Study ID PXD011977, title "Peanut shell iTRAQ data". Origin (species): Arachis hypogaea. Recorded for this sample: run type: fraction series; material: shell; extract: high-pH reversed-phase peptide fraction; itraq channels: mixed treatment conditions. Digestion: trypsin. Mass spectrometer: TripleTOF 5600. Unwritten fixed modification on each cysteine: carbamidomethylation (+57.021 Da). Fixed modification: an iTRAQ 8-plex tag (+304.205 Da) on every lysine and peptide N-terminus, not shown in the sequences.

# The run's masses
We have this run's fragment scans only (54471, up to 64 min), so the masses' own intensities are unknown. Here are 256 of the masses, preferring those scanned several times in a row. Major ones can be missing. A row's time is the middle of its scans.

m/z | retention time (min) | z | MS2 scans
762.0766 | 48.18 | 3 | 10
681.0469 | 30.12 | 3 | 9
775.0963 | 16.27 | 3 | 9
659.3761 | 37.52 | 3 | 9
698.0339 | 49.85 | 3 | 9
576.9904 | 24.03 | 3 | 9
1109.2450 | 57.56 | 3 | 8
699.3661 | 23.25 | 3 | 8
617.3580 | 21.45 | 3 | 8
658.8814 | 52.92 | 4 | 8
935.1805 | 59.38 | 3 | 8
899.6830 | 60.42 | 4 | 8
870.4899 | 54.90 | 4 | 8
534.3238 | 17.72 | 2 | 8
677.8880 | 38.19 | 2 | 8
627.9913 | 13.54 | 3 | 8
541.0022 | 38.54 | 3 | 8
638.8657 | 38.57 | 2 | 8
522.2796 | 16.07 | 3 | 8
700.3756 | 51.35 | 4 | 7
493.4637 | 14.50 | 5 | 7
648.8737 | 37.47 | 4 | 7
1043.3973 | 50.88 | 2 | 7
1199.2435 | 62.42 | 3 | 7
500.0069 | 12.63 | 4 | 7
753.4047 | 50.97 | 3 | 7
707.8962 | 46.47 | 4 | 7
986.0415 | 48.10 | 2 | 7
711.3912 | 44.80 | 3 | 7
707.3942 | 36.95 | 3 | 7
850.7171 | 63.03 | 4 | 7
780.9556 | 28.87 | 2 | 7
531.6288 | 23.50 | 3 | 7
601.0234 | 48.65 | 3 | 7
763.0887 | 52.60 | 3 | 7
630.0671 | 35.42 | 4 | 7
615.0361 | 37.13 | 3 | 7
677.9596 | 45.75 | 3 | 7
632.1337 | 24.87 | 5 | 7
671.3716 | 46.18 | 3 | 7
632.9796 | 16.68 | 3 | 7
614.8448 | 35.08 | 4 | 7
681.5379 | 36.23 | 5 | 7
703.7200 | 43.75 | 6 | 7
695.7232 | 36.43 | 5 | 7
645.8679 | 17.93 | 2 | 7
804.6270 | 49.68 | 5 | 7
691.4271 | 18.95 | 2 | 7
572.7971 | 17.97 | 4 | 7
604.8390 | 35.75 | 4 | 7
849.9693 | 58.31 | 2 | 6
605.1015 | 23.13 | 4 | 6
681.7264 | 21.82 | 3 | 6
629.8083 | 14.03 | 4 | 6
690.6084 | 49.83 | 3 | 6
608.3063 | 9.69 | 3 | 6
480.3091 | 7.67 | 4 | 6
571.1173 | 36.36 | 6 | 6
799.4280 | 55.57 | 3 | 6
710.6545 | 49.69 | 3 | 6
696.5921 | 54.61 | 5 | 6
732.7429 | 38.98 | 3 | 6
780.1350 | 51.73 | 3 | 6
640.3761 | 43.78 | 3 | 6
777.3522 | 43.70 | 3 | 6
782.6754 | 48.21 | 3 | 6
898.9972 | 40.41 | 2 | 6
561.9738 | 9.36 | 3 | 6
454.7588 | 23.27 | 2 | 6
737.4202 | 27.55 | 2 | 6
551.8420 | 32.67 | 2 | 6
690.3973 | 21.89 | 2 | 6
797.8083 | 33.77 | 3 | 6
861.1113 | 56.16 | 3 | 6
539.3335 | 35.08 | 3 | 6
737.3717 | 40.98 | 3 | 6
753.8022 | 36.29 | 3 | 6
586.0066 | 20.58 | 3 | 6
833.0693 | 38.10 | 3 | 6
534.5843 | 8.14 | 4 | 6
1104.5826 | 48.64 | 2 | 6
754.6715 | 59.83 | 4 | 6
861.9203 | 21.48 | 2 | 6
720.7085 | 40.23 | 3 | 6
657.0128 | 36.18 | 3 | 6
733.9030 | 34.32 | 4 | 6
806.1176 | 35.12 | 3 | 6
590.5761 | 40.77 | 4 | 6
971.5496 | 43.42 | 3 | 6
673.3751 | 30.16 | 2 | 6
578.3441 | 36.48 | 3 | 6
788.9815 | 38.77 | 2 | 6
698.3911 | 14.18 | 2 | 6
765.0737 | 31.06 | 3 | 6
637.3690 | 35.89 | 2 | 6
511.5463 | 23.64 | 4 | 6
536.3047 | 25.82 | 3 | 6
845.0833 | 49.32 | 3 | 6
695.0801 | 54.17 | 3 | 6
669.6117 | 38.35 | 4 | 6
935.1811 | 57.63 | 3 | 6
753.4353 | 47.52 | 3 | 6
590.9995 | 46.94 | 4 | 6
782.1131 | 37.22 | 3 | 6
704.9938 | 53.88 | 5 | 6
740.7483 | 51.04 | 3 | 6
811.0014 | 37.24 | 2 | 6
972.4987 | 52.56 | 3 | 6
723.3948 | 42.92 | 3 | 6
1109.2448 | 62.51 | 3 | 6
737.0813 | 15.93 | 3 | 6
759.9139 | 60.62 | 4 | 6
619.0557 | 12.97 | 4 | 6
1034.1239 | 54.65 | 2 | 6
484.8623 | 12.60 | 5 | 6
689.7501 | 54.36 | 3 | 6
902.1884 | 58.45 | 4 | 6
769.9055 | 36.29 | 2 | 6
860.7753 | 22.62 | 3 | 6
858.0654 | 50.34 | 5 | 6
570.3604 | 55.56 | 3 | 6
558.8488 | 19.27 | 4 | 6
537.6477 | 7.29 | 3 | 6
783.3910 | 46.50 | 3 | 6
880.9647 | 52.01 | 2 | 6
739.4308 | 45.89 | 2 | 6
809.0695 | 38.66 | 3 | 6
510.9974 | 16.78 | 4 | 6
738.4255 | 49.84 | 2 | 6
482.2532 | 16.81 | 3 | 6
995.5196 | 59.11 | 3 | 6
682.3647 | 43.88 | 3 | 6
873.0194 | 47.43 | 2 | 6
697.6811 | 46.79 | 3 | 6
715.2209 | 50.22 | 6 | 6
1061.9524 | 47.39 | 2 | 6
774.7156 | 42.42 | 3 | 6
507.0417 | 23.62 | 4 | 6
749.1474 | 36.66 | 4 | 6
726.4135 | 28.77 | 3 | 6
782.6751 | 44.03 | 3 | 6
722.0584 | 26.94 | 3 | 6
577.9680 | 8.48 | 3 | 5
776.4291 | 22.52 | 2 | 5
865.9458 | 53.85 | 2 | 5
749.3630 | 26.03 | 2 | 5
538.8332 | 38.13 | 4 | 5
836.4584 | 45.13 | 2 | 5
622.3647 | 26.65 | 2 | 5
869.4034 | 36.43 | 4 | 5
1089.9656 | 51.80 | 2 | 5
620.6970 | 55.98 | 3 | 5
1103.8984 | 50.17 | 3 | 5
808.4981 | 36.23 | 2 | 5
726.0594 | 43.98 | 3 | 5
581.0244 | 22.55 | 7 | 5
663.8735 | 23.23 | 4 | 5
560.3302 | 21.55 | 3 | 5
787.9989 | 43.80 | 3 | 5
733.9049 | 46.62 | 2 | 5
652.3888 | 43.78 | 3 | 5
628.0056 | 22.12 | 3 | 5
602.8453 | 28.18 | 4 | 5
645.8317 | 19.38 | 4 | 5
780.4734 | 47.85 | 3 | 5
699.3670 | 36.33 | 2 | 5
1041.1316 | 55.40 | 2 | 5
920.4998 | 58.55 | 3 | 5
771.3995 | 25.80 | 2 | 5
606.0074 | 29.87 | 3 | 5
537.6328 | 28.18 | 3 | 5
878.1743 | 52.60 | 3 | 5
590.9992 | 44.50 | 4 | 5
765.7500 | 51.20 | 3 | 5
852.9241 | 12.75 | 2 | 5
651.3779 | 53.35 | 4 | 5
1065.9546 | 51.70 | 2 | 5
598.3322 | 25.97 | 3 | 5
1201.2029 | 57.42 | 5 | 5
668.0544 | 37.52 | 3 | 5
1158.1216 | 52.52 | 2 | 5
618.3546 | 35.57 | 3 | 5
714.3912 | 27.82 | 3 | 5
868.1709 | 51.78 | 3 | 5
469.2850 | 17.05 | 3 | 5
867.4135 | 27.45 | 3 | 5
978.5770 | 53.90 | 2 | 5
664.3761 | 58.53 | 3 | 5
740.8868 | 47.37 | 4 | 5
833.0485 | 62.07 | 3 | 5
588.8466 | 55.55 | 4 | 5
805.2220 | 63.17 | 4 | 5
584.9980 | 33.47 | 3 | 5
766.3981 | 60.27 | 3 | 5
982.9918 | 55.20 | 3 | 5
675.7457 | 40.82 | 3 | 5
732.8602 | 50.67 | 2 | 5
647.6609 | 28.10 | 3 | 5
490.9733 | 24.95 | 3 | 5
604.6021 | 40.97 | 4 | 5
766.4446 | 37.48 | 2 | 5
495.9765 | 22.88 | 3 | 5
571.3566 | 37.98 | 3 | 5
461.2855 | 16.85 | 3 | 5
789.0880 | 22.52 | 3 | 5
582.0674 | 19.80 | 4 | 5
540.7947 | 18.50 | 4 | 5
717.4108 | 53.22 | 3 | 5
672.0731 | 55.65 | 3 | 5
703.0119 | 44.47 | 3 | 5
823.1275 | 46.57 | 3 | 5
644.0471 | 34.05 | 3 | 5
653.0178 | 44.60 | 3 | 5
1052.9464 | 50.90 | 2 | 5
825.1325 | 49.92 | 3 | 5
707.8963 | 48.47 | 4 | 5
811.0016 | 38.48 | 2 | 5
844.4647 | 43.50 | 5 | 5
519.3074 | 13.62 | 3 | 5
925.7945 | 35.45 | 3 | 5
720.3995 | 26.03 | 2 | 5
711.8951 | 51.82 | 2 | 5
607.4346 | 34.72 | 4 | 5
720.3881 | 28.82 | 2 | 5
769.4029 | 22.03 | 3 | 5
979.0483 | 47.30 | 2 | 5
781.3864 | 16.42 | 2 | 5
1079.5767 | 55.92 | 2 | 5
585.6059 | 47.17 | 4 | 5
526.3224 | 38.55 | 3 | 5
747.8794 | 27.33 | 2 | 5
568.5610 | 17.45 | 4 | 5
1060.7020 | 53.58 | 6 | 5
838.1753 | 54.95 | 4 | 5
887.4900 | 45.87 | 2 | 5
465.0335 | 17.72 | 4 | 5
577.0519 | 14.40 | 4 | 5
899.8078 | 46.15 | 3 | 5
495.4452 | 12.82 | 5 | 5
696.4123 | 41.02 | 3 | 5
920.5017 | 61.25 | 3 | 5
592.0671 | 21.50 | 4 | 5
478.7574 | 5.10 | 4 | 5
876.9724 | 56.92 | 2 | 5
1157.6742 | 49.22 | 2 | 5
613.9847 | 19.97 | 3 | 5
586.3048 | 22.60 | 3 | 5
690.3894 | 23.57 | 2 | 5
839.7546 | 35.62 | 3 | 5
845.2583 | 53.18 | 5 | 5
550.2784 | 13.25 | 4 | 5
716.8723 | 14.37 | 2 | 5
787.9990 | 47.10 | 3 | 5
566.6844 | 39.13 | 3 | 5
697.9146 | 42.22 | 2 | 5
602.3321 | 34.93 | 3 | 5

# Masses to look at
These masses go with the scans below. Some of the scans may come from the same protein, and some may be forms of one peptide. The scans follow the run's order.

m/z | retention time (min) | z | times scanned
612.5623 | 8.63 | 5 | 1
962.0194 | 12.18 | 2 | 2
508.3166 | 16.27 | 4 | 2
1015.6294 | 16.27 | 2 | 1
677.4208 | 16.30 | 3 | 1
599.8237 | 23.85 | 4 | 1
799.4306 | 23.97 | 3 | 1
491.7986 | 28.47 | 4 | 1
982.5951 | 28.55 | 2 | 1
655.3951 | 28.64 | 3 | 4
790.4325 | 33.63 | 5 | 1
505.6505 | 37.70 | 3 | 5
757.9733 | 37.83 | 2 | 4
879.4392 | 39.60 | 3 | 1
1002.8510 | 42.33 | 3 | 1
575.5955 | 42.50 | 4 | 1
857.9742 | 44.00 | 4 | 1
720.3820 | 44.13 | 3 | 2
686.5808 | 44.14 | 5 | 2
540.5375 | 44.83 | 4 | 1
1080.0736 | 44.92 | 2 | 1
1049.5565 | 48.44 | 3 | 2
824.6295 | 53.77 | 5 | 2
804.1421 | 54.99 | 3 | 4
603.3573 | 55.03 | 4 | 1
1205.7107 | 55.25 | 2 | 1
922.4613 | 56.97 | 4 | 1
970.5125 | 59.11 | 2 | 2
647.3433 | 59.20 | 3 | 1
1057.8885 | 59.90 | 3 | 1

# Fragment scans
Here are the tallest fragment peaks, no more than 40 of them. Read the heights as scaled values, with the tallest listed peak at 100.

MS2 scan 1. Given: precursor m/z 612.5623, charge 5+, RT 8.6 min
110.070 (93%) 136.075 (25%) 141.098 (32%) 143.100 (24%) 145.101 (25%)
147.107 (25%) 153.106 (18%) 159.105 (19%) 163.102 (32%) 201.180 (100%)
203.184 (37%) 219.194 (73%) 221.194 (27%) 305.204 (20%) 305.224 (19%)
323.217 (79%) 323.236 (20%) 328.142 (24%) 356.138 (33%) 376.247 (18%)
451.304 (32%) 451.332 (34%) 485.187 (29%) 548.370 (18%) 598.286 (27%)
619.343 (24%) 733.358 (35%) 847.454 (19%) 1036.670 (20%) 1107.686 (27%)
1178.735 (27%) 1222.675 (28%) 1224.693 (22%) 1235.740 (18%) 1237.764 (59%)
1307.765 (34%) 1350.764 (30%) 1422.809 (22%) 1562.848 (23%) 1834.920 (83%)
What each peak is: 1237.764 -> y6; 1036.670 -> b4; 1107.686 -> b5; 1178.735 -> b6; 1307.765 -> b7; 1422.809 -> b8; 1562.848 -> b10-H2O
Candidate: KAVEAAEN[Deamidated]GTAAVPAKGEK
Confidence in the match: possible, 50%

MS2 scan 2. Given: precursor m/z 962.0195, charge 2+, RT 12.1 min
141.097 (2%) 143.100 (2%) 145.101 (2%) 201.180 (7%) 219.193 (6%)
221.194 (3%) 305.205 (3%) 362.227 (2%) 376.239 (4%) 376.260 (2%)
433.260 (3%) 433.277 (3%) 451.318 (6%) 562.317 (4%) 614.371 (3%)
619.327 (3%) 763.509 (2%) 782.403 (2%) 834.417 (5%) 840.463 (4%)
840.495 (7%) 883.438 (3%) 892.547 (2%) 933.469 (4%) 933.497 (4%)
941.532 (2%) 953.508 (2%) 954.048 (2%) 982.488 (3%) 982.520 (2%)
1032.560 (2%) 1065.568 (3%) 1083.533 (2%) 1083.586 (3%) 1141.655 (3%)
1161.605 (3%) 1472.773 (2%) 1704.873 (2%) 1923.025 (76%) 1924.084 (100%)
What each peak is: 451.318 -> y1; 614.371 -> y2; 840.463 -> y4; 941.532 -> y5; 1141.655 -> y7; 433.277 -> b2; 562.317 -> b3; 619.327 -> b4; 782.403 -> b5; 883.438 -> b6; 982.520 -> b7; 1472.773 -> y10-H2O; 1065.568 -> b8-H2O; 953.508 -> precursor-NH3 2+
Candidate: GAEGYTVTPEYK
Confidence in the match: probable, 90%

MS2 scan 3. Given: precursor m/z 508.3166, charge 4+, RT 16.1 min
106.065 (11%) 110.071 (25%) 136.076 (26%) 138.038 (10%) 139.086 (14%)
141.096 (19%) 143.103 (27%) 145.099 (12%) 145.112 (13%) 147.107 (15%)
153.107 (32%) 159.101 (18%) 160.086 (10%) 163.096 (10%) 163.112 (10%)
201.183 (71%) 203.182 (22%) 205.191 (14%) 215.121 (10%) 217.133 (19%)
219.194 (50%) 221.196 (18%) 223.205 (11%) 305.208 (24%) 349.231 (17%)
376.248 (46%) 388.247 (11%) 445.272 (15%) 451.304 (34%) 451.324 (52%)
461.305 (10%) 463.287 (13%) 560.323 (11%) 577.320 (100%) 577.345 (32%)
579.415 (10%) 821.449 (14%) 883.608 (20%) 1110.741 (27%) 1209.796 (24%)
What each peak is: 451.324 -> y1; 883.608 -> y2; 1110.741 -> y4; 1209.796 -> y5; 376.248 -> b1; 463.287 -> b2; 577.320 -> b3; 821.449 -> b5; 445.272 -> b2-H2O
Candidate: ASNPFVNLKK
Confidence in the match: confident, 99%

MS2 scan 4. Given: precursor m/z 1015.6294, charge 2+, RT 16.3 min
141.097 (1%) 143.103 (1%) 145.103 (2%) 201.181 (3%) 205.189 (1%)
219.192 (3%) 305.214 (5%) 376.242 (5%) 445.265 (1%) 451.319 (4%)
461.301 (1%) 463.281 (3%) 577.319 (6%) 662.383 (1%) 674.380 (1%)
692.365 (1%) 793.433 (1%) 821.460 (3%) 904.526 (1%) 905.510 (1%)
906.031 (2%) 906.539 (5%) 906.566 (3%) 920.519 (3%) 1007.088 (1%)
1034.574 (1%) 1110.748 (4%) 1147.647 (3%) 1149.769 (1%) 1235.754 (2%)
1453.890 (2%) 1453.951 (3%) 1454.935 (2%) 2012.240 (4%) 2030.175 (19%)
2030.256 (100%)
Same neutral mass as scan 3, in a different charge state and at about the same time. The peaks in common include scan 3's b2, b3, b5, y1 and y4.
What each peak is: 451.319 -> y1; 1110.748 -> y4; 1453.951 -> y7; 463.281 -> b2; 577.319 -> b3; 674.380 -> b4; 821.460 -> b5; 920.519 -> b6; 1034.574 -> b7; 1147.647 -> b8; 445.265 -> b2-H2O; 2030.256 -> precursor; 305.214 -> cleaved tag
Candidate: ASNPFVNLKK
Confidence in the match: confident, 99%

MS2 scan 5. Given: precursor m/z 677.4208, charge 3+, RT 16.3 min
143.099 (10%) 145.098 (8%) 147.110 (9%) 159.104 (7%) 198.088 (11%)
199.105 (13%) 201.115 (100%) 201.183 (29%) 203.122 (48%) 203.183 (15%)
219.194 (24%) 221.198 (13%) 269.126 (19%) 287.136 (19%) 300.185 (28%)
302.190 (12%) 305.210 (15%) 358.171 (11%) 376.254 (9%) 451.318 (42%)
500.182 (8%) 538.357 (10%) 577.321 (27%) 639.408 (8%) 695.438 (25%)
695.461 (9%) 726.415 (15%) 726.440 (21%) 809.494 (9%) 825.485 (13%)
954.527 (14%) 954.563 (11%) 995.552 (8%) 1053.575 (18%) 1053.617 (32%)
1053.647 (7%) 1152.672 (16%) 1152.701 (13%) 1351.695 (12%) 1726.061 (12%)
Same neutral mass as scan 3, at another charge and at about the same time. Shared peaks include that scan's b1, b3 and y1.
What each peak is: 451.318 -> y1; 376.254 -> b1; 577.321 -> b3; 305.210 -> cleaved tag
Candidate: ASNPFVNLKK
Confidence in the match: probable, 90%

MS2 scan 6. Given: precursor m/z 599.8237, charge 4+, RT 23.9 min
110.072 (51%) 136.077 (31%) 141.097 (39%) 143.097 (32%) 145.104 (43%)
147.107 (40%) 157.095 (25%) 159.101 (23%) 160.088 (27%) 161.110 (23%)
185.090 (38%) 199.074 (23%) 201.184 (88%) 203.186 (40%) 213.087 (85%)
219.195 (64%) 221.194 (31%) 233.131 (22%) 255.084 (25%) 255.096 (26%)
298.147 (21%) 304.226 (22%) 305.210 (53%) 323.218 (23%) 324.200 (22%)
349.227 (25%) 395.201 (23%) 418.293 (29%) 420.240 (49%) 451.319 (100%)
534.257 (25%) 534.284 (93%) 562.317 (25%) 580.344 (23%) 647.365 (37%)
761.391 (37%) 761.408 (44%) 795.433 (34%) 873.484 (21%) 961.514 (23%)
What each peak is: 451.319 -> y1; 420.240 -> b1; 534.284 -> b2; 647.365 -> b3; 761.408 -> b4; 961.514 -> b6; 305.210 -> cleaved tag
Candidate: N[Deamidated]NINLSPDISEVSQEK
Confidence in the match: likely, 70%
Runners-up: NN[Deamidated]INLSPDISEVSQEK, unlikely, 5%
Same sequence; the site is what is uncertain.

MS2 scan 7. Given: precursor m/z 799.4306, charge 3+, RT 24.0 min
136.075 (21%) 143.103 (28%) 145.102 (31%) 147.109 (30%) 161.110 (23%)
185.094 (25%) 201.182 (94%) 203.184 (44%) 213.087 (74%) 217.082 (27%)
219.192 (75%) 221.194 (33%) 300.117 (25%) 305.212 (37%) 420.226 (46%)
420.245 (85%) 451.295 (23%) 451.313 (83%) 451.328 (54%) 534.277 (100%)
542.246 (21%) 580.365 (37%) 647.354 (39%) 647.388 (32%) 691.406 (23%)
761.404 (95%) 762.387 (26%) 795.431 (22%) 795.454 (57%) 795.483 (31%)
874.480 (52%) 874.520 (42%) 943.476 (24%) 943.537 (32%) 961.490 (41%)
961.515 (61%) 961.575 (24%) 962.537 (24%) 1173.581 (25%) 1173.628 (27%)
What each peak is: 451.313 -> y1; 580.365 -> y2; 795.454 -> y4; 420.245 -> b1; 534.277 -> b2; 647.354 -> b3; 761.404 -> b4; 874.480 -> b5; 961.515 -> b6; 1173.628 -> b8; 691.406 -> y3-NH3; 300.117 -> internal SPD; 305.212 -> cleaved tag
Candidate: N[Deamidated]NINLSPDISEVSQEK
Confidence in the match: possible, 55%
Runners-up: NN[Deamidated]INLSPDISEVSQEK, possible, 45%
Same sequence; the site is what is uncertain.

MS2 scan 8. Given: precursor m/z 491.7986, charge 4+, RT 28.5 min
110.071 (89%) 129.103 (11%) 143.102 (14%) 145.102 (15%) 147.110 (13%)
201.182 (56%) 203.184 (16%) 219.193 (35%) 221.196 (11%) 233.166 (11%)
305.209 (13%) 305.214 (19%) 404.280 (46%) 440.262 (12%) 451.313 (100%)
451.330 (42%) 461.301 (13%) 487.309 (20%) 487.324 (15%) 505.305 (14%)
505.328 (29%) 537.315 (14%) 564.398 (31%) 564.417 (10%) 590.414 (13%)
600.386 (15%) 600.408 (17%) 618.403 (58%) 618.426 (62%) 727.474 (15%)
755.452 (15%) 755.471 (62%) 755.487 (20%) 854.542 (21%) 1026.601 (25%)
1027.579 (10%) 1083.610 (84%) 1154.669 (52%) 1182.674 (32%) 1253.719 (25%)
What each peak is: 451.313 -> y1; 564.398 -> y2; 404.280 -> b1; 505.328 -> b2; 618.403 -> b3; 755.471 -> b4; 854.542 -> b5; 1026.601 -> b7; 1083.610 -> b8; 1182.674 -> b9; 1253.719 -> b10; 487.324 -> b2-H2O; 600.408 -> b3-H2O; 590.414 -> a3; 727.474 -> a4; 110.071 -> H immonium; 305.214 -> cleaved tag
Candidate: VTLHVGDGVAFLK
Confidence in the match: confident, 99%

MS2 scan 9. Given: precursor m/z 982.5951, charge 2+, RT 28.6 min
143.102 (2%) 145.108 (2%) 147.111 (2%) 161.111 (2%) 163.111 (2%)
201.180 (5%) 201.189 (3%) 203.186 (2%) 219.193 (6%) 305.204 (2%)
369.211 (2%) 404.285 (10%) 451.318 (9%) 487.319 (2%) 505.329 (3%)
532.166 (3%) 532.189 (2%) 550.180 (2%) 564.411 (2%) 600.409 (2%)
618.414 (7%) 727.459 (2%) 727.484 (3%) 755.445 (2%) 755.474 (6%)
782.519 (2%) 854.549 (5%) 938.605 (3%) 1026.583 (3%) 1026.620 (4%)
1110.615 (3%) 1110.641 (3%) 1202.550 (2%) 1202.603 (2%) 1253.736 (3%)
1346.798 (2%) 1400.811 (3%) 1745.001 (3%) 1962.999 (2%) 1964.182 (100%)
The same neutral mass as scan 8, in a different charge state and at about the same time. The peaks in common include scan 8's b2, b3, b4, b5, b7, b10, y1 and y2.
What each peak is: 451.318 -> y1; 564.411 -> y2; 782.519 -> y4; 938.605 -> y6; 1110.641 -> y8; 1346.798 -> y10; 404.285 -> b1; 505.329 -> b2; 618.414 -> b3; 755.474 -> b4; 854.549 -> b5; 1026.583 -> b7; 1253.736 -> b10; 1400.811 -> b11; 487.319 -> b2-H2O; 600.409 -> b3-H2O; 727.484 -> a4
Candidate: VTLHVGDGVAFLK
Confidence in the match: confident, 99%

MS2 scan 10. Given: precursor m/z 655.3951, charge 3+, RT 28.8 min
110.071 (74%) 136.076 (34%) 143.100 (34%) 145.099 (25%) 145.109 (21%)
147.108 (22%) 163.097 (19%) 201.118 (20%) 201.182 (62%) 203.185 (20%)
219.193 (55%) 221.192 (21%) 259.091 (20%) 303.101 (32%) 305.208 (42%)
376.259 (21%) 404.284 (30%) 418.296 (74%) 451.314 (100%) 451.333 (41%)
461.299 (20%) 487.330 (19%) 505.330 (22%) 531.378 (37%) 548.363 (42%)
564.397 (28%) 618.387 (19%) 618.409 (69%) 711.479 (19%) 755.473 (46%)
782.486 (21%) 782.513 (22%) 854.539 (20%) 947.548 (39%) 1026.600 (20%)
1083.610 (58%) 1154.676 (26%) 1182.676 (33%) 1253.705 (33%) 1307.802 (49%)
Same neutral mass as scan 8, in a different charge state and at about the same time. Recurring here: scan 8's b4, b5, b7, b8, b9, b10, y1 and y2.
What each peak is: 451.314 -> y1; 564.397 -> y2; 711.479 -> y3; 782.513 -> y4; 404.284 -> b1; 505.330 -> b2; 618.409 -> b3; 755.473 -> b4; 854.539 -> b5; 1026.600 -> b7; 1083.610 -> b8; 1182.676 -> b9; 1253.705 -> b10; 1154.676 -> a9; 110.071 -> H immonium
Candidate: VTLHVGDGVAFLK
Confidence in the match: confident, 99%

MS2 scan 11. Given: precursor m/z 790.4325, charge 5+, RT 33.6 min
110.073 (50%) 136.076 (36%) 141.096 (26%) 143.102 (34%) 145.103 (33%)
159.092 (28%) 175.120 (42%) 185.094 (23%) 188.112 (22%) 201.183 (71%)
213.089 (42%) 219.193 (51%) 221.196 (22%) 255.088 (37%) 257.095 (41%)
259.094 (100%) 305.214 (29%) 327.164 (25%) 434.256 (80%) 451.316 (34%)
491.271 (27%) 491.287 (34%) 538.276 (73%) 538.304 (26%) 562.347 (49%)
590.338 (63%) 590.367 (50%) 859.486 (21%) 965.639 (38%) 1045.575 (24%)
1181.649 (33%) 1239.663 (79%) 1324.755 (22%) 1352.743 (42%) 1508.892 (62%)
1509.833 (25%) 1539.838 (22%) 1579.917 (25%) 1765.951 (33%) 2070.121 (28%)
What each peak is: 175.120 -> y1; 538.276 -> y4; 1508.892 -> y10; 1579.917 -> y11; 2070.121 -> y15; 434.256 -> b1; 491.271 -> b2; 590.338 -> b3; 859.486 -> b6; 1045.575 -> b8; 1239.663 -> b10; 1352.743 -> b11; 1765.951 -> b14; 562.347 -> a3; 1324.755 -> a11; 213.089 -> internal PD; 327.164 -> internal PTQ; 110.073 -> H immonium; 136.076 -> Y immonium; 159.092 -> W immonium; 305.214 -> cleaved tag
Candidate: EGVPTAVSHGLWLNIPDYDAPTQLVKPHER
Confidence in the match: probable, 90%

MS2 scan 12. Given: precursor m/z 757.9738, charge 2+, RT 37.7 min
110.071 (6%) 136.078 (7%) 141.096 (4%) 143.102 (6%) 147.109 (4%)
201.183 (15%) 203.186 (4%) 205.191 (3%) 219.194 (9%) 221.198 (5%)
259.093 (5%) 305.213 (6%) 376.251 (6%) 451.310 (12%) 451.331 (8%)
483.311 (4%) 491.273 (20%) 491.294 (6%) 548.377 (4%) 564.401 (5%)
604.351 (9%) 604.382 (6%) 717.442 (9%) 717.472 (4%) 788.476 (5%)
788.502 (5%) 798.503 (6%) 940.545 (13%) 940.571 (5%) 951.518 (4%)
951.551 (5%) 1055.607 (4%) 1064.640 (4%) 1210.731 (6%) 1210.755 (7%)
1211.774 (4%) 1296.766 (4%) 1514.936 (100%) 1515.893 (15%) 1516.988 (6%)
What each peak is: 451.310 -> y1; 564.401 -> y2; 798.503 -> y4; 376.251 -> b1; 491.273 -> b2; 604.351 -> b3; 717.442 -> b4; 788.476 -> b5; 951.551 -> b6; 1064.640 -> b7; 1514.936 -> precursor; 136.078 -> Y immonium; 305.213 -> cleaved tag
Candidate: ADLIAYLK
Confidence in the match: confident, 99%

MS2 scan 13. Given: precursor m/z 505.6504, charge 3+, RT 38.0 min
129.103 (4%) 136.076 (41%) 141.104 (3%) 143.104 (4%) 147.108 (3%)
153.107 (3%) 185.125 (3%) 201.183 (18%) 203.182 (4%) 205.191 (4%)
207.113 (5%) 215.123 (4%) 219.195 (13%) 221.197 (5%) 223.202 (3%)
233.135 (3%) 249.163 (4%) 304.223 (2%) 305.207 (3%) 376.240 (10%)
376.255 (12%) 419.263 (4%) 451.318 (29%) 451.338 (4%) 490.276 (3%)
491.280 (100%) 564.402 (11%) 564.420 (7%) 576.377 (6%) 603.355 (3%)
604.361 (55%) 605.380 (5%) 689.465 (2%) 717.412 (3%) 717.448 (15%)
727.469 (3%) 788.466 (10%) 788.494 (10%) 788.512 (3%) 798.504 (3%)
Same neutral mass as scan 12, at another charge and at about the same time. The peaks in common include scan 12's b1, b2, b3, b4, b5, y1, y2 and y4.
What each peak is: 451.318 -> y1; 564.402 -> y2; 727.469 -> y3; 798.504 -> y4; 376.255 -> b1; 491.280 -> b2; 604.361 -> b3; 717.448 -> b4; 788.494 -> b5; 576.377 -> a3; 136.076 -> Y immonium
Candidate: ADLIAYLK
Confidence in the match: confident, 99%

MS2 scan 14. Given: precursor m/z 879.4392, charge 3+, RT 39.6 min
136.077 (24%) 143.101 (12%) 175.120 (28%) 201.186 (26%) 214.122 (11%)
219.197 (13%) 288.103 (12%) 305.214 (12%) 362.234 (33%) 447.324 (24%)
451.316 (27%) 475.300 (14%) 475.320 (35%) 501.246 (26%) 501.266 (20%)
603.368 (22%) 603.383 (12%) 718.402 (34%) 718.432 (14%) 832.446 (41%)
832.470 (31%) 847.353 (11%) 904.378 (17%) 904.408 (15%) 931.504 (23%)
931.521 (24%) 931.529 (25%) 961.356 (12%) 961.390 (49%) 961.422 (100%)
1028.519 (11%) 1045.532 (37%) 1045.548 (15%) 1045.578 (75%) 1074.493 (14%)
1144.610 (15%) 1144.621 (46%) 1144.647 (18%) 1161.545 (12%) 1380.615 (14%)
What each peak is: 175.120 -> y1; 501.246 -> y3; 847.353 -> y7; 904.378 -> y8; 961.390 -> y9; 1074.493 -> y10; 362.234 -> b1; 475.320 -> b2; 603.383 -> b3; 718.402 -> b4; 832.446 -> b5; 931.521 -> b6; 1045.548 -> b7; 1144.621 -> b8; 1028.519 -> b7-NH3; 447.324 -> a2; 136.077 -> Y immonium; 305.214 -> cleaved tag
Candidate: GIQDNVNVLSMSLGGGSSDYYR
Confidence in the match: confident, 99%

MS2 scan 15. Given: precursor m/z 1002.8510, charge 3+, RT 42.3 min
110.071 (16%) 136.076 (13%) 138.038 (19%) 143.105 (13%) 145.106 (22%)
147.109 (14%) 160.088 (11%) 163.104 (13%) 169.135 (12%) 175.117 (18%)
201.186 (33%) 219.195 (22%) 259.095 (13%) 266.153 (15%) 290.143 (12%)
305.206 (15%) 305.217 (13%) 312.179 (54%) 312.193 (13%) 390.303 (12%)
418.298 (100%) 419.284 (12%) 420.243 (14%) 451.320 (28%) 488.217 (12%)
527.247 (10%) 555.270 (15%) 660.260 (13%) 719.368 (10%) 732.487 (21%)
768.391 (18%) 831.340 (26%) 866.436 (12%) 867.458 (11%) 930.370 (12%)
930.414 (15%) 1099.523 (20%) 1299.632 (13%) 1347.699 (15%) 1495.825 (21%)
What each peak is: 175.117 -> y1; 312.179 -> y2; 555.270 -> y5; 867.458 -> y8; 1099.523 -> y10; 1299.632 -> y12; 418.298 -> b1; 1347.699 -> b10; 390.303 -> a1; 488.217 -> internal PQFD; 660.260 -> internal PQFDGN[Deamidated]; 110.071 -> H immonium; 136.076 -> Y immonium
Candidate: IPQFDGN[Deamidated]GNVYPVSLMTVNVGADHR as its M+1 isotope
Confidence in the match: possible, 50%
Runners-up: IPQFDGNGNVYPVSLMTVNVGADHR as its M+2 isotope, unlikely, 30%; IPQFDGNGN[Deamidated]VYPVSLMTVNVGADHR as its M+1 isotope, unlikely, 10%
The extra dalton could be deamidation or an isotope peak.

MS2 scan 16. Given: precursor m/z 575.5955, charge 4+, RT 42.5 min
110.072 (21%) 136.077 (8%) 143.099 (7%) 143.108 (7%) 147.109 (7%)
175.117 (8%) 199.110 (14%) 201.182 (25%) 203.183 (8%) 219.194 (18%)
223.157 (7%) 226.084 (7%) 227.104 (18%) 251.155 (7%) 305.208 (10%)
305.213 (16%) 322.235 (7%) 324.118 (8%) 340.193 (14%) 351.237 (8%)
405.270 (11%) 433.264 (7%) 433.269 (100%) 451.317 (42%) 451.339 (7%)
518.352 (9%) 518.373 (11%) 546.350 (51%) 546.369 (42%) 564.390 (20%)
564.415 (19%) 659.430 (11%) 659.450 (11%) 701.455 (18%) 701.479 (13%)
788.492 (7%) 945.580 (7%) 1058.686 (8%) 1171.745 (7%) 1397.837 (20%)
What each peak is: 451.317 -> y1; 564.390 -> y2; 701.455 -> y3; 351.237 -> y3 2+; 945.580 -> y5; 1058.686 -> y6; 1171.745 -> y7; 1397.837 -> y9; 433.269 -> b1; 546.350 -> b2; 659.430 -> b3; 788.492 -> b4; 405.270 -> a1; 518.352 -> a2; 110.072 -> H immonium; 305.213 -> cleaved tag
Candidate: QLIENPELLMLHLK
Confidence in the match: confident, 99%

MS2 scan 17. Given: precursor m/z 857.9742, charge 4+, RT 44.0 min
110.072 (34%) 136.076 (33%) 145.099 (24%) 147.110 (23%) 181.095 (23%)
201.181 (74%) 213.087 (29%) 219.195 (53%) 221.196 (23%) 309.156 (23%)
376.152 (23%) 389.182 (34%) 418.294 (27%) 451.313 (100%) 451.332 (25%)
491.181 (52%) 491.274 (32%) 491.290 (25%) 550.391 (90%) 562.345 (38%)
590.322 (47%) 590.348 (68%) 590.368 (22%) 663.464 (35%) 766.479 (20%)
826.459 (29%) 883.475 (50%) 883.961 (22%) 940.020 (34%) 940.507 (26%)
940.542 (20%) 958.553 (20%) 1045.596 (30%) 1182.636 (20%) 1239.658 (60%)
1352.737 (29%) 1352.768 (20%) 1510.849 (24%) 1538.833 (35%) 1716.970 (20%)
Against scan 11, the neutral mass is about 519.26 Da lighter. Shared peaks include that scan's b2, b3, b8, b10 and b11.
What each peak is: 451.313 -> y1; 550.391 -> y2; 663.464 -> y3; 491.274 -> b2; 590.348 -> b3; 958.553 -> b7; 1045.596 -> b8; 1182.636 -> b9; 1239.658 -> b10; 1352.737 -> b11; 1538.833 -> b12; 826.459 -> b13 2+; 883.475 -> b14 2+; 940.020 -> b15 2+; 940.542 -> b7-H2O; 562.345 -> a3; 213.087 -> internal PD; 376.152 -> internal PDY; 110.072 -> H immonium; 136.076 -> Y immonium
Candidate: EGVPTAVSHGLWLNIPDYDAPTQLVK
Confidence in the match: confident, 99%

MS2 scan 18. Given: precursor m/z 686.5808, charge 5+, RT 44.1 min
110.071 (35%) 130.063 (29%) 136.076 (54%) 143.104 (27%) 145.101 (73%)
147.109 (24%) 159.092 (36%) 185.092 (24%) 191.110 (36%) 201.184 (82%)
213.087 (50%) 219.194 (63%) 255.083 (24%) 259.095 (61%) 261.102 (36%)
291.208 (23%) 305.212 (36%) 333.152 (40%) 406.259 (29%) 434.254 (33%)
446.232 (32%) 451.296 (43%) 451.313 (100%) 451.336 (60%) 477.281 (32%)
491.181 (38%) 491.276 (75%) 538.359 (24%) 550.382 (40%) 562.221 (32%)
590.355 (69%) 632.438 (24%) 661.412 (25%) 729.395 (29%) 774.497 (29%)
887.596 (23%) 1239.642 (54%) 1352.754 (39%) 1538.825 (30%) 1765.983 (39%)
Same neutral mass as scan 17, at another charge and at about the same time. Recurring here: that scan's b2, b3, b10, b11, b12, y1 and y2.
What each peak is: 451.313 -> y1; 550.382 -> y2; 434.254 -> b1; 491.276 -> b2; 590.355 -> b3; 1239.642 -> b10; 1352.754 -> b11; 1538.825 -> b12; 1765.983 -> b14; 774.497 -> y4-NH3; 406.259 -> a1; 185.092 -> internal PD-CO; 213.087 -> internal PD; 110.071 -> H immonium; 136.076 -> Y immonium; 159.092 -> W immonium; 305.212 -> cleaved tag
Candidate: EGVPTAVSHGLWLNIPDYDAPTQLVK
Confidence in the match: probable, 90%

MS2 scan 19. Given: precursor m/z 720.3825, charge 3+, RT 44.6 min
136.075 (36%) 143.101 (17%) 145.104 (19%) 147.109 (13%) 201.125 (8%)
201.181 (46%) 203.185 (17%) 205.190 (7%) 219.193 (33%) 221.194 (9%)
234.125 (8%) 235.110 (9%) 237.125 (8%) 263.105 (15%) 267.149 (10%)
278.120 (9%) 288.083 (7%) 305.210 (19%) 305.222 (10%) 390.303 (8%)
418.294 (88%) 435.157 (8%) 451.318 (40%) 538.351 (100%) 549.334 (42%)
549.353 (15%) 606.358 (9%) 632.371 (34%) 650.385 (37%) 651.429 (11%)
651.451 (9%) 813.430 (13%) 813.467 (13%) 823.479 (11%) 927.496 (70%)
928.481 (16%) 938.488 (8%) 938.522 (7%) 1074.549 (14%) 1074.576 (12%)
What each peak is: 451.318 -> y1; 538.351 -> y2; 651.429 -> y3; 823.479 -> y5; 938.522 -> y6; 418.294 -> b1; 549.334 -> b2; 650.385 -> b3; 927.496 -> b5; 1074.549 -> b6; 632.371 -> b3-H2O; 390.303 -> a1; 288.083 -> internal DGD; 136.075 -> Y immonium; 305.210 -> cleaved tag
Candidate: LMTYNFFDGDISK
Confidence in the match: confident, 99%

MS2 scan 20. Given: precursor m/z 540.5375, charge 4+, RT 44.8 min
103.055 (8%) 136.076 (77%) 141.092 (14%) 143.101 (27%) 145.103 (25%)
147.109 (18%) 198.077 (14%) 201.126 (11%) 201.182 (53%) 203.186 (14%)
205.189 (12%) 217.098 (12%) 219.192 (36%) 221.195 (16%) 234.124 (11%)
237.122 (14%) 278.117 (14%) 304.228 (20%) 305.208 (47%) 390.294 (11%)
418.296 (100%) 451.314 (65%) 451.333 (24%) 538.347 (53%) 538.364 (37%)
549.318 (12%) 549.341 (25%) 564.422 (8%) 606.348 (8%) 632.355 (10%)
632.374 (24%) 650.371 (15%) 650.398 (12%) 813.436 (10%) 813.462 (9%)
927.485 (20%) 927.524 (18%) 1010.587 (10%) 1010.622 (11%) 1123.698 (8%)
The same neutral mass as scan 19, in a different charge state and at about the same time. Recurring here: that scan's b1, b2, b3, b5, y1 and y2.
What each peak is: 451.314 -> y1; 538.347 -> y2; 418.296 -> b1; 549.341 -> b2; 650.371 -> b3; 813.436 -> b4; 927.485 -> b5; 632.374 -> b3-H2O; 390.294 -> a1; 136.076 -> Y immonium; 305.208 -> cleaved tag
Candidate: LMTYNFFDGDISK
Confidence in the match: confident, 99%

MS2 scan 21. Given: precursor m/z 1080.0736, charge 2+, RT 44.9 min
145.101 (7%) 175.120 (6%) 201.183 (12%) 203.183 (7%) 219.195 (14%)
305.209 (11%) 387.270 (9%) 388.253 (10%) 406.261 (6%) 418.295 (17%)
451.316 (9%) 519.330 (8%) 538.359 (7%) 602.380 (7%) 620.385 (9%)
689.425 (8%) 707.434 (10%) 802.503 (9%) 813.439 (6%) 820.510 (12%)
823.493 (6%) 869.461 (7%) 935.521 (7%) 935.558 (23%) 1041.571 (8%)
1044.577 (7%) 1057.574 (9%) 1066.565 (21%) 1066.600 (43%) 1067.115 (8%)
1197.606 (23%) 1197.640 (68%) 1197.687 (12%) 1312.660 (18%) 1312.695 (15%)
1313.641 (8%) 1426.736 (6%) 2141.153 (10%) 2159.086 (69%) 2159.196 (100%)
The same neutral mass as scan 19, in a different charge state and at about the same time. The peaks in common include scan 19's b1, y1, y2 and y5.
What each peak is: 451.316 -> y1; 538.359 -> y2; 823.493 -> y5; 418.295 -> b1; 813.439 -> b4; 305.209 -> cleaved tag
Candidate: LMTYNFFDGDISK
Confidence in the match: probable, 90%

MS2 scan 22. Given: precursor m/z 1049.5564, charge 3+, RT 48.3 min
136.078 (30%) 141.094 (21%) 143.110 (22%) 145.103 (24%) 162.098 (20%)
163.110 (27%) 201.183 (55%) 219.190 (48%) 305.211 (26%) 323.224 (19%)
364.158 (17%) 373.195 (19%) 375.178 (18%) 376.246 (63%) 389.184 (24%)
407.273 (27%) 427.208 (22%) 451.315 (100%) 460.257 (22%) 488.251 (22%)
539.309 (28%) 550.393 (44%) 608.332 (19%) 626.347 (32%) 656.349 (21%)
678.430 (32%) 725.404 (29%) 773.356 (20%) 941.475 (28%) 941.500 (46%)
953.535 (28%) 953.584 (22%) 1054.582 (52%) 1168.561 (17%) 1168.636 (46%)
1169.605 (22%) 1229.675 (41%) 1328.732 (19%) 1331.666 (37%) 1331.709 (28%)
What each peak is: 451.315 -> y1; 550.393 -> y2; 1229.675 -> y9; 1328.732 -> y10; 376.246 -> b1; 539.309 -> b2; 626.347 -> b3; 725.404 -> b4; 941.500 -> b6; 1054.582 -> b7; 1168.636 -> b8; 1331.666 -> b9; 656.349 -> y10-NH3 2+; 608.332 -> b3-H2O; 389.184 -> internal PSFG; 488.251 -> internal LNYP; 136.078 -> Y immonium; 305.211 -> cleaved tag
Candidate: AYSVTDLNYPSFGVVFESSTGAVK
Confidence in the match: confident, 99%

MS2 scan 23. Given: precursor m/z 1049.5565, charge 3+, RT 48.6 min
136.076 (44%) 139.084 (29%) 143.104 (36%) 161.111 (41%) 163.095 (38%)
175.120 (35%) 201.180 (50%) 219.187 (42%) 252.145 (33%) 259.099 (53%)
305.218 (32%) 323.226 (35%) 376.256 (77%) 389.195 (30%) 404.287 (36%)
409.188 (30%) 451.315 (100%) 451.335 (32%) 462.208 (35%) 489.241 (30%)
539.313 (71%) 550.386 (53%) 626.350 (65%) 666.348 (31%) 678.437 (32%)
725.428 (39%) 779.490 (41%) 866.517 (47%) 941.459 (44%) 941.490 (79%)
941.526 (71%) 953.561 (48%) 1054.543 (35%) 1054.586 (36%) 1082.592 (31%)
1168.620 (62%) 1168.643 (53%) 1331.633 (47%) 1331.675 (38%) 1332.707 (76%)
Same precursor as scan 22 and at about the same time. The peaks in common include that scan's b2, b3, b6, b7, b8, b9, y1 and y2.
What each peak is: 451.315 -> y1; 550.386 -> y2; 678.437 -> y4; 779.490 -> y5; 866.517 -> y6; 953.561 -> y7; 1082.592 -> y8; 376.256 -> b1; 539.313 -> b2; 626.350 -> b3; 941.490 -> b6; 1054.586 -> b7; 1168.620 -> b8; 1331.675 -> b9; 136.076 -> Y immonium
Candidate: AYSVTDLNYPSFGVVFESSTGAVK
Confidence in the match: confident, 99%

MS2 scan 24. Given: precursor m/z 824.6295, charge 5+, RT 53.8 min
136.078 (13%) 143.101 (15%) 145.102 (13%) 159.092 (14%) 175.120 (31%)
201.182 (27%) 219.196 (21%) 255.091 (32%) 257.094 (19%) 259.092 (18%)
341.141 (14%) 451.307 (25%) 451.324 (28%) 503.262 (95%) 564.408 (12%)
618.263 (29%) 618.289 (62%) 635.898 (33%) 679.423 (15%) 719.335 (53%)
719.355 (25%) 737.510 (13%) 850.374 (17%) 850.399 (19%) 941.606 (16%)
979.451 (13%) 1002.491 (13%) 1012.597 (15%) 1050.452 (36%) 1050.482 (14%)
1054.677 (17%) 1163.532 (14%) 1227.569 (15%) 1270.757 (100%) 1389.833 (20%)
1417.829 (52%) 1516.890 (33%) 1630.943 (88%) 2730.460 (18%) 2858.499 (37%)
What each peak is: 175.120 -> y1; 503.262 -> y5; 618.289 -> y6; 719.335 -> y7; 850.374 -> y8; 1050.452 -> y10; 1163.532 -> y11; 737.510 -> b1; 941.606 -> b3; 1054.677 -> b4; 1270.757 -> b6; 1417.829 -> b7; 1516.890 -> b8; 1630.943 -> b9; 1389.833 -> a7; 136.078 -> Y immonium
Candidate: KFGITDFVNPQDYDRPVQQVIAEMTN[Deamidated]GGVDR
Confidence in the match: probable, 90%

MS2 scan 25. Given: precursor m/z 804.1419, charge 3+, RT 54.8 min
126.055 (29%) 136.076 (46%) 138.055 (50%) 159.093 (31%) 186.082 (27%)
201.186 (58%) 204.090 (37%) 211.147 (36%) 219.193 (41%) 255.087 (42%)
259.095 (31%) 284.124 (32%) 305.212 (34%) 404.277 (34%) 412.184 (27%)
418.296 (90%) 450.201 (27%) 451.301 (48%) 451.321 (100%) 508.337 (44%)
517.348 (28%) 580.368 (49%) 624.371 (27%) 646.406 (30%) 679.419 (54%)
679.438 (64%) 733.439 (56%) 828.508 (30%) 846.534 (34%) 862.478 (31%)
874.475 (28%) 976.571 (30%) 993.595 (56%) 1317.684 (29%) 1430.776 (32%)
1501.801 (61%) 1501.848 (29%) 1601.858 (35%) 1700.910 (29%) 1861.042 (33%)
What each peak is: 451.321 -> y1; 580.368 -> y2; 679.438 -> y3; 404.277 -> b1; 646.406 -> b3; 733.439 -> b4; 846.534 -> b5; 993.595 -> b6; 976.571 -> y6-NH3; 828.508 -> b5-H2O; 305.212 -> cleaved tag
Candidate: VLESIFPIVDQSVVEK
Confidence in the match: confident, 99%

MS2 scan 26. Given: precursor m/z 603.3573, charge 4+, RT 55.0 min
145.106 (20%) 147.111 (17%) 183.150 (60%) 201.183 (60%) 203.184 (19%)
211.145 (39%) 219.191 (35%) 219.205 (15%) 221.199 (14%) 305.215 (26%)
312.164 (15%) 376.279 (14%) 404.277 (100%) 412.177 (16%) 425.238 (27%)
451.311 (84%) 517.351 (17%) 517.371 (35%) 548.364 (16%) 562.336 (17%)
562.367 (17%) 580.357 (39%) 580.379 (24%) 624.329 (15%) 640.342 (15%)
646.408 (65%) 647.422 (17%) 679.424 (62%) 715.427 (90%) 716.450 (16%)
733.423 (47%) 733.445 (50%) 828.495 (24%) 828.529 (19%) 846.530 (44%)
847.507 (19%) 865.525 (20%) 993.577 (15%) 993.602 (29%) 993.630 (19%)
The same neutral mass as scan 25, in a different charge state and at about the same time. Shared peaks include scan 25's b1, b3, b4, b5, b6, y1, y2 and y3.
What each peak is: 451.311 -> y1; 580.357 -> y2; 679.424 -> y3; 865.525 -> y5; 993.577 -> y6; 404.277 -> b1; 517.371 -> b2; 646.408 -> b3; 733.445 -> b4; 846.530 -> b5; 993.602 -> b6; 847.507 -> y5-H2O; 715.427 -> b4-H2O; 828.529 -> b5-H2O; 376.279 -> a1; 183.150 -> internal PI-CO; 211.145 -> internal PI; 425.238 -> internal PIVD
Candidate: VLESIFPIVDQSVVEK
Confidence in the match: confident, 99%

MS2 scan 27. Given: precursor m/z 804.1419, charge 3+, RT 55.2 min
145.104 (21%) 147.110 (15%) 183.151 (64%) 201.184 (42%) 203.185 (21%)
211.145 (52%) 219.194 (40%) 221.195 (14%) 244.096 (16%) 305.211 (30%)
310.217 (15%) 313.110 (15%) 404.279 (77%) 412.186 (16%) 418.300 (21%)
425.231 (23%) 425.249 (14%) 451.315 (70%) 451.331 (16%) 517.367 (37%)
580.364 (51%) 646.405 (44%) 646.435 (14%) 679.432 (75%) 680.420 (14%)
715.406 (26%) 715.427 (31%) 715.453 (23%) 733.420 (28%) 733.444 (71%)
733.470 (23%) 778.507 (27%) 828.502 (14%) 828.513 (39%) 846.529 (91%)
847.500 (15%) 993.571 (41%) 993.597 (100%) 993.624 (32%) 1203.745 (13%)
Same precursor as scan 25 and at about the same time. The peaks in common include scan 25's b1, b3, b4, b5, b6, y1, y2 and y3.
What each peak is: 451.315 -> y1; 580.364 -> y2; 679.432 -> y3; 778.507 -> y4; 404.279 -> b1; 517.367 -> b2; 646.405 -> b3; 733.444 -> b4; 846.529 -> b5; 993.597 -> b6; 1203.745 -> b8; 715.427 -> b4-H2O; 828.513 -> b5-H2O; 183.151 -> internal PI-CO; 211.145 -> internal PI; 244.096 -> internal DQ
Candidate: VLESIFPIVDQSVVEK
Confidence in the match: confident, 98%

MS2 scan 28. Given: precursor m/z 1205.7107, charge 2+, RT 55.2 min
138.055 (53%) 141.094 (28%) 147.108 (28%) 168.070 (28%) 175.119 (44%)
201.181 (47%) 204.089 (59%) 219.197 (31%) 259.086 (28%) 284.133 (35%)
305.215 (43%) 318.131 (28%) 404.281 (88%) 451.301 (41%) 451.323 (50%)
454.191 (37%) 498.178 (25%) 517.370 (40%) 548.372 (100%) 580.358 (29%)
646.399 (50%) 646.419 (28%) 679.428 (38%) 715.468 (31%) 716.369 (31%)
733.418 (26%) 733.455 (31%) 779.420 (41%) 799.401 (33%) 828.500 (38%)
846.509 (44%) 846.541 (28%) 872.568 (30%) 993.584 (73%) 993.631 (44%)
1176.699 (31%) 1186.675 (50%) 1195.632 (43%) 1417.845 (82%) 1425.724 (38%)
Same neutral mass as scan 25, in a different charge state and at about the same time. Shared peaks include scan 25's b1, b3, b6, y1, y2 and y3.
What each peak is: 451.323 -> y1; 580.358 -> y2; 679.428 -> y3; 404.281 -> b1; 517.370 -> b2; 646.399 -> b3; 846.509 -> b5; 993.584 -> b6; 1417.845 -> b10; 828.500 -> b5-H2O
Candidate: VLESIFPIVDQSVVEK
Confidence in the match: confident, 99%

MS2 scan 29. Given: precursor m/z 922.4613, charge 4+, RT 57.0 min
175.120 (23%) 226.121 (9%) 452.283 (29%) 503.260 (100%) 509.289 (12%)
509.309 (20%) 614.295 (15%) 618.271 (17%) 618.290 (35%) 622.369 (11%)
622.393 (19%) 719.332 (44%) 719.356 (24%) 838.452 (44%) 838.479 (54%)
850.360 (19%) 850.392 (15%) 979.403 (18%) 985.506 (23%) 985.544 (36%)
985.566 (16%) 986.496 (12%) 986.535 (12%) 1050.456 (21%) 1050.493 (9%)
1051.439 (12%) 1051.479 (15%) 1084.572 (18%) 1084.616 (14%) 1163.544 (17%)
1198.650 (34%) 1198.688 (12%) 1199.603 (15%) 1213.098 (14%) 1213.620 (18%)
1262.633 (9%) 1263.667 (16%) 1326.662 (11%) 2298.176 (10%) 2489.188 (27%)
Relative to scan 24, the neutral mass is about 432.30 Da lighter. Recurring here: that scan's y1, y5, y6, y7, y8, y10 and y11. Moved by the same mass: scan 24's b3 to 509.309 (b2 here), b4 to 622.393 (b3 here), b6 to 838.452 (b5 here), b7 to 985.544 (b6 here), b8 to 1084.616 (b7 here).
What each peak is: 175.120 -> y1; 503.260 -> y5; 618.290 -> y6; 719.332 -> y7; 850.360 -> y8; 979.403 -> y9; 1050.456 -> y10; 1163.544 -> y11; 2489.188 -> y22; 452.283 -> b1; 509.309 -> b2; 622.393 -> b3; 838.452 -> b5; 985.544 -> b6; 1084.616 -> b7; 1198.650 -> b8; 1213.098 -> b18 2+; 1262.633 -> b19 2+; 226.121 -> internal PQ
Candidate: FGITDFVNPQDYDRPVQQVIAEMTN[Deamidated]GGVDR
Confidence in the match: confident, 99%

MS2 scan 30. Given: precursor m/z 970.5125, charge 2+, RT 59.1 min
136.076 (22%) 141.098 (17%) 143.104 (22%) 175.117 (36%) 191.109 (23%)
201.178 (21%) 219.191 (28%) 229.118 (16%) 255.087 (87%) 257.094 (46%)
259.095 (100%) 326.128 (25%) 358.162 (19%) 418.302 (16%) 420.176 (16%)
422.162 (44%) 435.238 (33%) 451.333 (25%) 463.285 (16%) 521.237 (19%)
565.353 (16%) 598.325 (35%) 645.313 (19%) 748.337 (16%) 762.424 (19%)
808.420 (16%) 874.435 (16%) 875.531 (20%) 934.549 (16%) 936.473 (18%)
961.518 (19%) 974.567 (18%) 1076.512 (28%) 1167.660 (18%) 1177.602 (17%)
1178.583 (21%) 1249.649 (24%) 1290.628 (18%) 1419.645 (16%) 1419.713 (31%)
What each peak is: 175.117 -> y1; 936.473 -> y8; 1178.583 -> y10; 1249.649 -> y11; 463.285 -> b2; 762.424 -> b5; 875.531 -> b6; 961.518 -> precursor-H2O 2+
Candidate: GTIDALESMLMEVAR
Confidence in the match: probable, 90%

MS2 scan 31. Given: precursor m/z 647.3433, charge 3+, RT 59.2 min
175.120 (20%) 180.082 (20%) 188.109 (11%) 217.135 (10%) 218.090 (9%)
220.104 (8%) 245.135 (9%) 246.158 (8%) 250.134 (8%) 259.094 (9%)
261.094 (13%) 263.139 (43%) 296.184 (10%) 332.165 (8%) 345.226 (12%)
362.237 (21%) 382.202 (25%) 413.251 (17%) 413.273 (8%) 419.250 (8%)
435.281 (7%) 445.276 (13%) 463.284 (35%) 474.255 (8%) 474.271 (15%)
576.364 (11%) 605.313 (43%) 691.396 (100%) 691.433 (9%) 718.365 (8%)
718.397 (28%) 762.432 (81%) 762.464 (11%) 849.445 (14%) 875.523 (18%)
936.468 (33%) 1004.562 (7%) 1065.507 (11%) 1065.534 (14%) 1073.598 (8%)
The same neutral mass as scan 30, at another charge and at about the same time. Shared peaks include scan 30's b2, b5, b6, y1 and y8.
What each peak is: 175.120 -> y1; 246.158 -> y2; 345.226 -> y3; 474.271 -> y4; 605.313 -> y5; 718.397 -> y6; 849.445 -> y7; 936.468 -> y8; 1065.507 -> y9; 362.237 -> b1; 463.284 -> b2; 576.364 -> b3; 691.396 -> b4; 762.432 -> b5; 875.523 -> b6; 1004.562 -> b7; 445.276 -> b2-H2O; 1073.598 -> b8-H2O; 245.135 -> internal ML; 261.094 -> internal ME; 332.165 -> internal SML
Candidate: GTIDALESMLMEVAR
Confidence in the match: confident, 99%

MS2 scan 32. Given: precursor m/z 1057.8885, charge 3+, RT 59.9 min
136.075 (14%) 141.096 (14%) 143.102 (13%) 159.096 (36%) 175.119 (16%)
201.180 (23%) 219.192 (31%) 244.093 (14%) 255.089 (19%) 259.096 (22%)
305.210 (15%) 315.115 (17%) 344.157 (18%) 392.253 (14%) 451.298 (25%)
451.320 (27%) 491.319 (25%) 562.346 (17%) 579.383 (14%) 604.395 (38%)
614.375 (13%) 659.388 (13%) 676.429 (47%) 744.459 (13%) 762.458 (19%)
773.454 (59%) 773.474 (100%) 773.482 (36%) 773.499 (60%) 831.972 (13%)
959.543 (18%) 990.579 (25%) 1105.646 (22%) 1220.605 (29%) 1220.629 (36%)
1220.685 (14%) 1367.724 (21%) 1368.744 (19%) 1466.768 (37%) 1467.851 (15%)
What each peak is: 451.320 -> y1; 579.383 -> y2; 676.429 -> y3; 773.482 -> y4; 959.543 -> y5; 491.319 -> b2; 604.395 -> b3; 762.458 -> b5; 990.579 -> b7; 1220.629 -> b9; 1367.724 -> b10; 1466.768 -> b11; 562.346 -> y2-NH3; 744.459 -> b5-H2O; 305.210 -> cleaved tag
Candidate: SVIGTIDDDFVCATLDWWPPQK
Confidence in the match: confident, 99%

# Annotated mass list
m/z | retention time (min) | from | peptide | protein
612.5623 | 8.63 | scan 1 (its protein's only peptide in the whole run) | KAVEAAEN[Deamidated]GTAAVPAKGEK (uncertain) | Ras-related protein (A0A444Y3S8), if the peptide is right (rests on one peptide)
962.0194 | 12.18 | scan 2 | GAEGYTVTPEYK | Dihydrolipoamide acetyltransferase component of pyruvate dehydrogenase complex (A0A445AWR5)
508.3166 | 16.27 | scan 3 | ASNPFVNLKK | UDP-arabinopyranose mutase (A0A445D5H5)
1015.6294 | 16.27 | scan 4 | ASNPFVNLKK | UDP-arabinopyranose mutase (A0A445D5H5)
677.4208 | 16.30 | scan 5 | ASNPFVNLKK | UDP-arabinopyranose mutase (A0A445D5H5)
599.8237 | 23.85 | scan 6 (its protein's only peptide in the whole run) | N[Deamidated]NINLSPDISEVSQEK (uncertain) | MINDY deubiquitinase domain-containing protein (A0A444Z918), if the peptide is right (rests on one peptide)
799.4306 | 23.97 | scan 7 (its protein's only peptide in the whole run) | N[Deamidated]NINLSPDISEVSQEK (site uncertain) | MINDY deubiquitinase domain-containing protein (A0A444Z918) (rests on one peptide)
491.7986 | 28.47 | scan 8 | VTLHVGDGVAFLK | spermidine synthase (A0A445D8G8)
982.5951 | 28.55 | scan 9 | VTLHVGDGVAFLK | spermidine synthase (A0A445D8G8)
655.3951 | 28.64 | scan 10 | VTLHVGDGVAFLK | spermidine synthase (A0A445D8G8)
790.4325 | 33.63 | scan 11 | EGVPTAVSHGLWLNIPDYDAPTQLVKPHER | UDP-arabinopyranose mutase (A0A445D5H5)
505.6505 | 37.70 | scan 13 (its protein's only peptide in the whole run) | ADLIAYLK | Cytochrome c domain-containing protein (A0A445DCF4) (rests on one peptide)
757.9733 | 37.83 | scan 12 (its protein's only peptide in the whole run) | ADLIAYLK | Cytochrome c domain-containing protein (A0A445DCF4) (rests on one peptide)
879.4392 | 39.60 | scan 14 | GIQDNVNVLSMSLGGGSSDYYR | Subtilisin-like protease SBT1.7 (A0A445AQU8)
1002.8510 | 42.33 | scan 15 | IPQFDGN[Deamidated]GNVYPVSLMTVNVGADHR as its M+1 isotope (uncertain) | Dihydrolipoamide acetyltransferase component of pyruvate dehydrogenase complex (A0A445AWR5)
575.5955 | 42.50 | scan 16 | QLIENPELLMLHLK | Dihydrolipoamide acetyltransferase component of pyruvate dehydrogenase complex (A0A445AWR5)
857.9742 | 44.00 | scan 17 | EGVPTAVSHGLWLNIPDYDAPTQLVK | UDP-arabinopyranose mutase (A0A445D5H5)
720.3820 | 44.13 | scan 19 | LMTYNFFDGDISK | Bet v I/Major latex protein domain-containing protein (A0A444YDS6)
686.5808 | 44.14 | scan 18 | EGVPTAVSHGLWLNIPDYDAPTQLVK | UDP-arabinopyranose mutase (A0A445D5H5)
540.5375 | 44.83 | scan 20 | LMTYNFFDGDISK | Bet v I/Major latex protein domain-containing protein (A0A444YDS6)
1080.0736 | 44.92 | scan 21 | LMTYNFFDGDISK | Bet v I/Major latex protein domain-containing protein (A0A444YDS6)
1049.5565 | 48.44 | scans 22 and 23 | AYSVTDLNYPSFGVVFESSTGAVK | Subtilisin-like protease SBT1.7 (A0A445AQU8)
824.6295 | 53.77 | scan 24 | KFGITDFVNPQDYDRPVQQVIAEMTN[Deamidated]GGVDR | Alcohol dehydrogenase 1 (A0A445AIW1)
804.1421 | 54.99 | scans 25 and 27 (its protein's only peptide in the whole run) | VLESIFPIVDQSVVEK | Serine/threonine-protein phosphatase 2A 65 kDa regulatory subunit A beta isoform (A0A444XUZ9) (rests on one peptide)
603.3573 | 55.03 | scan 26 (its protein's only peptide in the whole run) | VLESIFPIVDQSVVEK | Serine/threonine-protein phosphatase 2A 65 kDa regulatory subunit A beta isoform (A0A444XUZ9) (rests on one peptide)
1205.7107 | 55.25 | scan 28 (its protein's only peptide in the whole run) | VLESIFPIVDQSVVEK | Serine/threonine-protein phosphatase 2A 65 kDa regulatory subunit A beta isoform (A0A444XUZ9) (rests on one peptide)
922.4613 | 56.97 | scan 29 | FGITDFVNPQDYDRPVQQVIAEMTN[Deamidated]GGVDR | Alcohol dehydrogenase 1 (A0A445AIW1)
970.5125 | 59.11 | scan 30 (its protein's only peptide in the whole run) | GTIDALESMLMEVAR | Zinc protease PQQL-like (A0A445A054) (rests on one peptide)
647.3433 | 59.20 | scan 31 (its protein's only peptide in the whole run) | GTIDALESMLMEVAR | Zinc protease PQQL-like (A0A445A054) (rests on one peptide)
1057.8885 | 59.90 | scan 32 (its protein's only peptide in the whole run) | SVIGTIDDDFVCATLDWWPPQK | Heparanase-like protein (A0A445DVD3) (rests on one peptide)

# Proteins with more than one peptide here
- Scans 2, 15 and 16: 3 peptides of Dihydrolipoamide acetyltransferase component of pyruvate dehydrogenase complex (Ahy_B01g055632, A0A445AWR5). These scans cover residues 274-285, 468-492 and 508-521 of its 521 residues.
- Scans 3, 4, 5, 11, 17 and 18: 3 peptides of UDP-arabinopyranose mutase (Ahy_A05g024137, A0A445D5H5). These scans cover residues 164-193 and 274-283 of its 371 residues.
- Scans 14, 22 and 23: 2 peptides of Subtilisin-like protease SBT1.7 (Ahy_B01g053003, A0A445AQU8). These scans cover residues 269-290 and 651-674 of its 755 residues.
- Scans 24 and 29: 2 peptides of Alcohol dehydrogenase 1 (Ahy_B02g060631, A0A445AIW1). These scans cover residues 276-306 of its 418 residues.